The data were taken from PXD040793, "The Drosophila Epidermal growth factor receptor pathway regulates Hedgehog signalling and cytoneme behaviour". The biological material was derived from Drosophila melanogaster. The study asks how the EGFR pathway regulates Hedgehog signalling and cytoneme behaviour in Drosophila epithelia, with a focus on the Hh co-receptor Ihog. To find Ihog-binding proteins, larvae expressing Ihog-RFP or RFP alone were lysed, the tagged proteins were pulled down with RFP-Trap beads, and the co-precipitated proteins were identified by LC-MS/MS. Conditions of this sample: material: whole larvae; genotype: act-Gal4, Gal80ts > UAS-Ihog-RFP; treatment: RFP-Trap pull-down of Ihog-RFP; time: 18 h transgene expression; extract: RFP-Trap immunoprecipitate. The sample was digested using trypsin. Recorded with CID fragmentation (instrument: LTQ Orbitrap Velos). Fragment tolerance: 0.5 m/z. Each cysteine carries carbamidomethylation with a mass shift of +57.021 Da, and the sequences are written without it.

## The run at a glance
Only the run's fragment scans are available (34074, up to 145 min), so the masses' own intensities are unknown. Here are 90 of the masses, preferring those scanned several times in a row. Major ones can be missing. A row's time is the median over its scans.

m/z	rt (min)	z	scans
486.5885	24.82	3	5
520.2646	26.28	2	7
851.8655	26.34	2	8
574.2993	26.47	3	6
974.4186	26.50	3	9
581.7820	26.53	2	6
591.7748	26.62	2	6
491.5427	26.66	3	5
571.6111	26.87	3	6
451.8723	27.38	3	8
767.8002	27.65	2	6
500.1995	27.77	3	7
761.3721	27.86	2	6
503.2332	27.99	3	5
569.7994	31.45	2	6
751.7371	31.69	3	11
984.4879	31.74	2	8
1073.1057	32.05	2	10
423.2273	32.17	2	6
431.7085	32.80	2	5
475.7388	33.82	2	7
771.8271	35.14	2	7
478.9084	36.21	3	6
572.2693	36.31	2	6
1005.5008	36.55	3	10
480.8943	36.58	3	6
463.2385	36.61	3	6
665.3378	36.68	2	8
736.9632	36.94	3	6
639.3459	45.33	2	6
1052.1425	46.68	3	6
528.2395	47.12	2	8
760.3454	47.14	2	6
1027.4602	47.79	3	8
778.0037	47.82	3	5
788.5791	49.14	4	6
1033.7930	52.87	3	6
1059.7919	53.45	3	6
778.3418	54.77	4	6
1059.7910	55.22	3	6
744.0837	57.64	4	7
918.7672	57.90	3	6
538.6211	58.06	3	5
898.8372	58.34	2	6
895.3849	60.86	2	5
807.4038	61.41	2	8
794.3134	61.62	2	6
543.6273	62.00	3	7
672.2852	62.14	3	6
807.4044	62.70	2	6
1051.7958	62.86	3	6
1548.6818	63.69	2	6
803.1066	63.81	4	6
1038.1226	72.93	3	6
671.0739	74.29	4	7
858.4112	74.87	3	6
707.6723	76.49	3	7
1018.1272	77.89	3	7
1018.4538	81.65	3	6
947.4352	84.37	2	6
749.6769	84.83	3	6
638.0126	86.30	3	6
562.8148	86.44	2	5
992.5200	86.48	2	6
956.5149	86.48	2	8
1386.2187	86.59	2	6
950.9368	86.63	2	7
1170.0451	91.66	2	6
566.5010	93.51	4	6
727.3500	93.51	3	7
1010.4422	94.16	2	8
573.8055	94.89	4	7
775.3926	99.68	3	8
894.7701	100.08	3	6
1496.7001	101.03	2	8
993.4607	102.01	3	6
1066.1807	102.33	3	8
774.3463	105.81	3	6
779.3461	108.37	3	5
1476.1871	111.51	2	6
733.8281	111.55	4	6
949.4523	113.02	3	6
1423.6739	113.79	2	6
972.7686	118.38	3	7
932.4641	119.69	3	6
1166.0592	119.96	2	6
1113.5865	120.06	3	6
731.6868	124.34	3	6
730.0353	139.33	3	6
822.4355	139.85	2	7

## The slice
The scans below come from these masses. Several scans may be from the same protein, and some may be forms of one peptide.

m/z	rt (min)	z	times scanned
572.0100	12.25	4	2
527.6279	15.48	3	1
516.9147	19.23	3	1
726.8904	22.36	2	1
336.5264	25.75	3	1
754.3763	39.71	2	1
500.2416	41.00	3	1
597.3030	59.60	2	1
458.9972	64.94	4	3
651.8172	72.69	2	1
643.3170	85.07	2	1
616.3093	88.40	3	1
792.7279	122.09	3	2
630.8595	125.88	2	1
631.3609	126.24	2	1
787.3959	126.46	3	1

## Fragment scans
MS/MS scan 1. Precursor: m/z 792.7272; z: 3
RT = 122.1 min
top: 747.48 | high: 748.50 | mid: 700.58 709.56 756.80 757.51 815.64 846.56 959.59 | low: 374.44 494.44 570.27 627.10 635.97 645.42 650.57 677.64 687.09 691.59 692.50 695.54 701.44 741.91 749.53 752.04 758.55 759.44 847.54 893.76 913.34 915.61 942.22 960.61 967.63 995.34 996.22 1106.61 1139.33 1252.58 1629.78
What each peak is:
- y4, 494.44
- y7, 747.48
- y7(2+), 374.44
- y8, 846.56
- y9, 959.59
- y10, 1106.61
- b12(2+), 635.97
- b13(2+), 709.56
- b15, 1629.78
- b15(2+), 815.64
- b18(2+), 942.22
- b11-H2O(2+), 570.27
- b12-H2O, 1252.58
- b13-H2O(2+), 700.58
- b14-H2O(2+), 756.80
- y7 isotope, 748.50
- y8 isotope, 847.54
- y9 isotope, 960.61
Best match: EDAM[Oxidation]TNGHGIDLFIVPGVAFTR [0.90]

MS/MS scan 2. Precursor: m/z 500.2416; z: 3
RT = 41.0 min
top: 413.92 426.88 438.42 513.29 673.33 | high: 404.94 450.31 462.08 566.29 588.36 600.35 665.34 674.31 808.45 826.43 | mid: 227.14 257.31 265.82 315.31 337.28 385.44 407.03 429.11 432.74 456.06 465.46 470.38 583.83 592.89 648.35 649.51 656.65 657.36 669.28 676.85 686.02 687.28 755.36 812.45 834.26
What each peak is:
- y3, 315.31
- y5, 566.29
- y6, 665.34
- y7, 812.45
- y7(2+), 407.03
- y10(2+), 588.36
- y11(3+), 438.42
- y12(3+), 462.08
- b6, 687.28
- b7, 834.26
- b10(2+), 592.89
- b12(2+), 676.85
- b6-H2O, 669.28
- b10-H2O(2+), 583.83
Best match: DAHDTFFVNHPAK [0.99]

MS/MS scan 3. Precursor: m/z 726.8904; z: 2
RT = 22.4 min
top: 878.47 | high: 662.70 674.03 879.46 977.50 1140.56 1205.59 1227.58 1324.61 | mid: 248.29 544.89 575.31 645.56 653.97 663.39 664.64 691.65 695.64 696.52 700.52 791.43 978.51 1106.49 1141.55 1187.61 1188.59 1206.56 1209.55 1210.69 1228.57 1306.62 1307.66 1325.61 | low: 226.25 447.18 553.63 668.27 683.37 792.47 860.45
What each peak is:
- y2, 248.29
- y6, 663.39
- y8, 791.43
- y9, 878.47
- y10, 977.50
- y11, 1140.56
- y12, 1227.58
- y13, 1324.61
- y13(2+), 662.70
- b2, 226.25
- b5, 575.31
- b11, 1106.49
- b12, 1205.59
- b13, 1306.62
- y9-H2O, 860.45
- y12-H2O, 1209.55
- b12-H2O, 1187.61
- b13(2+) or y13-H2O(2+), 653.97
- y8 isotope, 792.47
- y9 isotope, 879.46
- y10 isotope, 978.51
- y11 isotope, 1141.55
- b12 isotope, 1206.56
- y12-H2O isotope, 1210.69
- y12 isotope, 1228.57
- y13 isotope, 1325.61
Best match: KPSYVSAGTNTVTK [0.99]

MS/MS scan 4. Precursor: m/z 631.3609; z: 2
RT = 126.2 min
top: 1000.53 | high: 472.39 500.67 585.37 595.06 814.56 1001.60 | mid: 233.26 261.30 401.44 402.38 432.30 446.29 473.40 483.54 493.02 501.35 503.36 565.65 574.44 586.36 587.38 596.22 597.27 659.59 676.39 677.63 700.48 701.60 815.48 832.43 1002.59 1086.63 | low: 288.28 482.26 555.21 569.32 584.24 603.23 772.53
What each peak is:
- y2, 288.28
- y3, 401.44
- y4, 472.39
- y5, 585.37
- y6, 700.48
- y7, 814.56
- y8, 1000.53
- y8(2+), 500.67
- y9(2+), 574.44
- b2, 261.30
- b5, 676.39
- b9, 1086.63
- a2, 233.26
- y4 isotope, 473.40
- y6 isotope, 701.60
- y7 isotope, 815.48
- y8 isotope, 1001.60
Best match: LFWNDIALIR as its M+1 isotope [0.99]

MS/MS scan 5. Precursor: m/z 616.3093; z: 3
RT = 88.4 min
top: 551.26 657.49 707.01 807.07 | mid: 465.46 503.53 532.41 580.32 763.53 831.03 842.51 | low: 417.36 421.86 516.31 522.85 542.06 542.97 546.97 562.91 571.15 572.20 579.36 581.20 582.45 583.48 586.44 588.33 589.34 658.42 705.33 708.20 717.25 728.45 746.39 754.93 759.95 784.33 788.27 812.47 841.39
What each peak is:
- y6, 705.33
- y8(2+), 465.46
- y9(2+), 522.85
- y10(2+), 551.26
- y12(2+), 657.49
- y13(2+), 707.01
- y14(2+), 763.53
- y15(2+), 807.07
- b7, 746.39
- b5-H2O, 516.31
- b7-H2O, 728.45
- b10(2+) or y14-H2O(3+), 503.53
- y7 or y16(2+), 842.51
Best match: YASIVVLGDSHLCAEGR [0.99]

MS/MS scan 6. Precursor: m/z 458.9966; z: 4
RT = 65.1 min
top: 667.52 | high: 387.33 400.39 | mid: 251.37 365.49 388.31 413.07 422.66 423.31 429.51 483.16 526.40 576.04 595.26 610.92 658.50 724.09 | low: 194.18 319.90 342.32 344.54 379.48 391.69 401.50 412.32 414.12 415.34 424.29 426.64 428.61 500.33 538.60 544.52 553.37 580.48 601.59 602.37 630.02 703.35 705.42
What each peak is:
- y3, 387.33
- y3(2+), 194.18
- y4, 500.33
- y9(2+), 526.40
- y10(2+), 576.04
- b6(2+), 342.32
- b7(2+), 391.69
- b11(2+), 610.92
- b12(2+), 667.52
- b13(2+), 724.09
- y5-H2O, 595.26
- b12-H2O(2+), 658.50
- b13(3+) or y4-NH3, 483.16
- y3 isotope, 388.31
Best match: ARPNDEVIHSTLLPDR [0.90]

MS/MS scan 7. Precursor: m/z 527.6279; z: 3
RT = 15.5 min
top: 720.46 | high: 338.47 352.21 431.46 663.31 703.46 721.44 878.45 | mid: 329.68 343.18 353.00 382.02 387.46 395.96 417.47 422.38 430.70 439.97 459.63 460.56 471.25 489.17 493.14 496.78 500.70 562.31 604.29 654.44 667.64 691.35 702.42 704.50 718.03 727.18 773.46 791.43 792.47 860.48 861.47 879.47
Relative to scan 3, the neutral mass is about 128.10 Da heavier. Recurring here: that scan's y6, y8 and y9. Shifted by that mass, divided by the ion's charge: that scan's b5 to 703.46 (b6 here), y13(2+) to 727.18 (y14(2+) here).
What each peak is:
- y5, 562.31
- y6, 663.31
- y7, 720.46
- y8, 791.43
- y9, 878.45
- y9(2+), 439.97
- y10(2+), 489.17
- y14(2+), 727.18
- b5, 604.29
- b6, 703.46
- b6(2+), 352.21
- b7(2+), 395.96
- b8(2+), 431.46
- b13(2+), 667.64
- b8-H2O(2+), 422.38
- b14(2+) or y14-H2O(2+), 718.03
- b6 isotope, 704.50
- y7 isotope, 721.44
- y8 isotope, 792.47
- y9 isotope, 879.47
Best match: KKPSYVSAGTNTVTK [0.99]

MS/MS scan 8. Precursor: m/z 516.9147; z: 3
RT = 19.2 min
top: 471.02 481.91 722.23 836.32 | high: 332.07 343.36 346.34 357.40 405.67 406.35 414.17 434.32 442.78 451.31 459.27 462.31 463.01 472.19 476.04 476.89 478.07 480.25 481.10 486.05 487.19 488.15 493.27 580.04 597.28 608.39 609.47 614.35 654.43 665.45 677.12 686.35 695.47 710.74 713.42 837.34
What each peak is:
- y3, 346.34
- y4, 493.27
- y5, 608.39
- y6, 665.45
- y7, 722.23
- y8, 836.32
- y13(2+), 710.74
- b4, 451.31
- b5, 614.35
- b6, 713.42
- b6(2+), 357.40
- b7(2+), 414.17
- b8(2+), 442.78
- y8 isotope, 837.34
Best match: KANHYVNGGDFGNR [0.99]

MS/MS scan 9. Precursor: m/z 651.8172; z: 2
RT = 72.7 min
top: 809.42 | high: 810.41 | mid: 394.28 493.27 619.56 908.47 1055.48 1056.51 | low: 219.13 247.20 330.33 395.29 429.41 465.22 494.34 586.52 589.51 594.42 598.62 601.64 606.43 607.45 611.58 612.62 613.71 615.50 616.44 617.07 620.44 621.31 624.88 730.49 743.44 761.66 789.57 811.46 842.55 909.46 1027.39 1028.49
What each peak is:
- y7, 809.42
- y8, 908.47
- y9, 1055.48
- b2, 247.20
- b3, 394.28
- b4, 493.27
- y5-NH3, 594.42
- a2, 219.13
- a4, 465.22
- b3 isotope, 395.29
- b4 isotope, 494.34
- y7 isotope, 810.41
- y8 isotope, 909.46
- y9 isotope, 1056.51
Best match: M[Oxidation]VFVPTYEGSR as its M+1 isotope [0.70]

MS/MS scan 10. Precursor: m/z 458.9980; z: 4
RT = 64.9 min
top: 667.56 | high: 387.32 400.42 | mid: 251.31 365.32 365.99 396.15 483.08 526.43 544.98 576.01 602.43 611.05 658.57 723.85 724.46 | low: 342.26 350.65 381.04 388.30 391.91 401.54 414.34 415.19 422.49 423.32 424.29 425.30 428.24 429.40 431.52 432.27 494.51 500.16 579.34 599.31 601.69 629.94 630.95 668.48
Same precursor as scan 6 and at about the same time. Recurring here: that scan's b6(2+), b11(2+), b12(2+), b13(2+), y3, y4, y9(2+) and y10(2+).
What each peak is:
- y3, 387.32
- y4, 500.16
- y9(2+), 526.43
- y10(2+), 576.01
- b6(2+), 342.26
- b11(2+), 611.05
- b12(2+), 667.56
- b13(2+), 723.85
- b12-H2O(2+), 658.57
- b13(3+) or y4-NH3, 483.08
- y3 isotope, 388.30
Best match: ARPNDEVIHSTLLPDR [0.85]

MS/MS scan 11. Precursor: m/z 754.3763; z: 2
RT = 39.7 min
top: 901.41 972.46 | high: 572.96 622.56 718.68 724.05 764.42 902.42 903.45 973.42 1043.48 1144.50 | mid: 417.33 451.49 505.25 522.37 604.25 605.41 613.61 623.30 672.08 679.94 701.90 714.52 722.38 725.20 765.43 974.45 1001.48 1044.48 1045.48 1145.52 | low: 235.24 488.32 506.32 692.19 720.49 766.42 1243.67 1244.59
What each peak is:
- y5, 505.25
- y6, 604.25
- y7, 764.42
- y8, 901.41
- y8(2+), 451.49
- y9, 972.46
- y10, 1043.48
- y10(2+), 522.37
- y11, 1144.50
- y11(2+), 572.96
- y12, 1243.67
- y12(2+), 622.56
- y13(2+), 672.08
- b9, 1001.48
- y5-NH3, 488.32
- a2, 235.24
- y9 isotope, 973.42
- y10 isotope, 1044.48
- y11 isotope, 1145.52
Best match: YVVTAAHCVSAATR as its M+2 isotope [0.90]

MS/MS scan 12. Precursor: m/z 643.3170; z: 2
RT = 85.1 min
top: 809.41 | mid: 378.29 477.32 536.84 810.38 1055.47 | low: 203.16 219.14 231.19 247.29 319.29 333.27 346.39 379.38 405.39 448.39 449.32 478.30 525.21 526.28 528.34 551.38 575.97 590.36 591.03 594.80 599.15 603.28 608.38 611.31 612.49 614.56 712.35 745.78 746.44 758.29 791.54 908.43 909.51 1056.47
What each peak is:
- y3, 319.29
- y5, 611.31
- y7, 809.41
- y7(2+), 405.39
- y8, 908.43
- y9, 1055.47
- b2, 231.19
- b3, 378.29
- b4, 477.32
- y7-H2O, 791.54
- a2, 203.16
- a4, 449.32
- b3 isotope, 379.38
- b4 isotope, 478.30
- y7 isotope, 810.38
- y8 isotope, 909.51
- y9 isotope, 1056.47
Best match: MVFVPTYEGSR [0.99]

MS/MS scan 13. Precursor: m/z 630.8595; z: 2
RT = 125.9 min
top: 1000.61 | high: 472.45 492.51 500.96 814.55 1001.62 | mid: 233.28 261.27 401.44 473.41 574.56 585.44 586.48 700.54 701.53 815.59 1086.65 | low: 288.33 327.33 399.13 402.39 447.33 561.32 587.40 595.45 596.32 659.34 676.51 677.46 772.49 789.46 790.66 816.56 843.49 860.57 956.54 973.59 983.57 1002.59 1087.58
What each peak is:
- y2, 288.33
- y3, 401.44
- y4, 472.45
- y5, 585.44
- y6, 700.54
- y7, 814.55
- y8, 1000.61
- y8(2+), 500.96
- y9(2+), 574.56
- b2, 261.27
- b3, 447.33
- b4, 561.32
- b5, 676.51
- b6, 789.46
- b7, 860.57
- b8, 973.59
- b9, 1086.65
- y8-NH3, 983.57
- b5-NH3, 659.34
- b6-NH3, 772.49
- b7-NH3, 843.49
- b8-NH3, 956.54
- a2, 233.28
- y4 isotope, 473.41
- y5 isotope, 586.48
- b5 isotope, 677.46
- y6 isotope, 701.53
- y7 isotope, 815.59
- y8 isotope, 1001.62
- b9 isotope, 1087.58
Best match: LFWNDIALIR [0.99]

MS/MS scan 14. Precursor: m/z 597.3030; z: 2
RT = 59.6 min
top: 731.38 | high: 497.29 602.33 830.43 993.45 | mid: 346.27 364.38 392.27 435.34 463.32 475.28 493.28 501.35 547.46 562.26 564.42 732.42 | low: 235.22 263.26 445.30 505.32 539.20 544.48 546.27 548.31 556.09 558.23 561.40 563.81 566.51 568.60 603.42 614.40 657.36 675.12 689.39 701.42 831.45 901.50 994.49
What each peak is:
- y4, 505.32
- y5, 602.33
- y6, 731.38
- y7, 830.43
- y8, 993.45
- y8(2+), 497.29
- b3, 364.38
- b4, 463.32
- b6, 689.39
- b3-H2O, 346.27
- b4-H2O, 445.30
- a4, 435.34
- a5, 564.42
- y5 isotope, 603.42
- y6 isotope, 732.42
- y8 isotope, 994.49
Best match: VTYVEPGLCR [0.99]

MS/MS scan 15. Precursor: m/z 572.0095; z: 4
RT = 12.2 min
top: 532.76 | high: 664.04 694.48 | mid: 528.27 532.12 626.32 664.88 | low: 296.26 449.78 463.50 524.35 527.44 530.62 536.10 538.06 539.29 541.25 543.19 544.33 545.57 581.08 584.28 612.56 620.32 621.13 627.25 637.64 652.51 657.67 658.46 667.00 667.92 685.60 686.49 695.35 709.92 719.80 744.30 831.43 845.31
What each peak is:
- y5, 584.28
- y6, 744.30
- y7, 845.31
- y12(2+), 694.48
- y14(2+), 831.43
- y16(3+), 626.32
- y17(3+), 664.04
- b3, 296.26
Best match: TGHISKNCPETSKTCYGCGK [0.99]

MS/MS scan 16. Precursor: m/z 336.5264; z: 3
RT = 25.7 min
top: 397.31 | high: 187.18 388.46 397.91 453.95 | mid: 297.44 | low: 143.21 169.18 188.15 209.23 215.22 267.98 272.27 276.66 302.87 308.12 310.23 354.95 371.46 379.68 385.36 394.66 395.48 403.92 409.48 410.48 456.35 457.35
What each peak is:
- y2, 272.27
- y3, 385.36
- y4, 456.35
- y5(2+), 297.44
- y7(2+), 397.31
- y8(2+), 453.95
- b2, 215.22
- a2, 187.18
- y4 isotope, 457.35
Best match: TLEAHALPR [0.99]

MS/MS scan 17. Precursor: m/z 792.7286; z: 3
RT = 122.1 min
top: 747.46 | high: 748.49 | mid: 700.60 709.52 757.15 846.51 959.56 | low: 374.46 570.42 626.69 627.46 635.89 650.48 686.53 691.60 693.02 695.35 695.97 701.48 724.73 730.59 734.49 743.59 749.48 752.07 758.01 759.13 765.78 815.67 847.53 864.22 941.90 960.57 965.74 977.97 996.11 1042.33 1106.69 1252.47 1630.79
Same precursor as scan 1 and at about the same time. Recurring here: scan 1's b13(2+), b15(2+), b18(2+), y7, y7(2+), y8, y9 and y10.
What each peak is:
- y6, 650.48
- y7, 747.46
- y7(2+), 374.46
- y8, 846.51
- y9, 959.56
- y10, 1106.69
- y13(2+), 724.73
- b12(2+), 635.89
- b13(2+), 709.52
- b14(2+), 765.78
- b15(2+), 815.67
- b16(2+), 864.22
- b18(2+), 941.90
- b11-H2O(2+), 570.42
- b12-H2O, 1252.47
- b13-H2O(2+), 700.60
- b14-H2O(2+), 757.15
- y7 isotope, 748.49
- y8 isotope, 847.53
- y9 isotope, 960.57
Best match: EDAM[Oxidation]TNGHGIDLFIVPGVAFTR [0.90]

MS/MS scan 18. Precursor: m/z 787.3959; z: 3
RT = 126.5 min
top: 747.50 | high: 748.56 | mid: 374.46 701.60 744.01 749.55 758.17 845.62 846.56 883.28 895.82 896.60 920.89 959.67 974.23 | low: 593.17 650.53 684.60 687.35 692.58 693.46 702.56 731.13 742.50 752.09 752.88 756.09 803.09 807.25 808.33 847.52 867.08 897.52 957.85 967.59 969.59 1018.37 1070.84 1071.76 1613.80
Compared with scan 1, this peptide measures about 15.99 Da lighter. Shared peaks include that scan's y7, y7(2+) and y9. Shifted by that mass, divided by the ion's charge: that scan's b13(2+) to 701.60, b15 to 1613.80.
What each peak is:
- y5, 593.17
- y6, 650.53
- y7, 747.50
- y7(2+), 374.46
- y9, 959.67
- y18(2+), 957.85
- b13(2+), 701.60
- b14(2+), 758.17
- b15, 1613.80
- b19(2+), 969.59
- y14-H2O(2+), 744.01
- b13-H2O(2+), 692.58
- y7 isotope, 748.56
Best match: EDAMTNGHGIDLFIVPGVAFTR [0.90]

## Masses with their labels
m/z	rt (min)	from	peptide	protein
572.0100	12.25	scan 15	TGHISKNCPETSKTCYGCGK	CNBP
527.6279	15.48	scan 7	KKPSYVSAGTNTVTK	RpL7A
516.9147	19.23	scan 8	KANHYVNGGDFGNR	RpL7
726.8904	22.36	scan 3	KPSYVSAGTNTVTK	RpL7A
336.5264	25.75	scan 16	TLEAHALPR	Pdhb
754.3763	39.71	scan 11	YVVTAAHCVSAATR as its M+2 isotope	CLIP domain-containing serine protease (Q4V3X9)
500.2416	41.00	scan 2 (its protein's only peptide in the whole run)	DAHDTFFVNHPAK	alpha-PheRS (rests on one peptide)
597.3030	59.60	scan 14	VTYVEPGLCR	CLIP domain-containing serine protease (Q4V3X9)
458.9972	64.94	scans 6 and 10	ARPNDEVIHSTLLPDR	CLIP domain-containing serine protease (Q4V3X9)
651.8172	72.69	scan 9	M[Oxidation]VFVPTYEGSR as its M+1 isotope (uncertain)	5-formyltetrahydrofolate cyclo-ligase (H9XQB1), if the peptide is right
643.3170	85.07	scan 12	MVFVPTYEGSR	5-formyltetrahydrofolate cyclo-ligase (H9XQB1)
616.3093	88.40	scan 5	YASIVVLGDSHLCAEGR	CLIP domain-containing serine protease (Q4V3X9)
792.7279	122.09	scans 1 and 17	EDAM[Oxidation]TNGHGIDLFIVPGVAFTR	5-formyltetrahydrofolate cyclo-ligase (H9XQB1)
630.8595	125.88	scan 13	LFWNDIALIR	CLIP domain-containing serine protease (Q4V3X9)
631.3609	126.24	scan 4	LFWNDIALIR as its M+1 isotope	CLIP domain-containing serine protease (Q4V3X9)
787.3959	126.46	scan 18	EDAMTNGHGIDLFIVPGVAFTR	5-formyltetrahydrofolate cyclo-ligase (H9XQB1)

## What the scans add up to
- Scans 1, 12, 17 and 18: 2 peptides of 5-formyltetrahydrofolate cyclo-ligase (CG34424-RA, H9XQB1). These scans cover residues 96-106 and 138-159 of its 220 residues. Scan 9 may belong here too.
- Scans 3 and 7: 2 peptides of Large ribosomal subunit protein eL8 (RpL7A, P46223). These scans cover residues 136-150 of its 271 residues.
- Scans 4, 5, 6, 10, 11, 13 and 14: 5 peptides of CLIP domain-containing serine protease (CG11313, Q4V3X9). These scans cover residues 95-110, 162-175, 224-233, 286-295 and 298-314 of its 373 residues.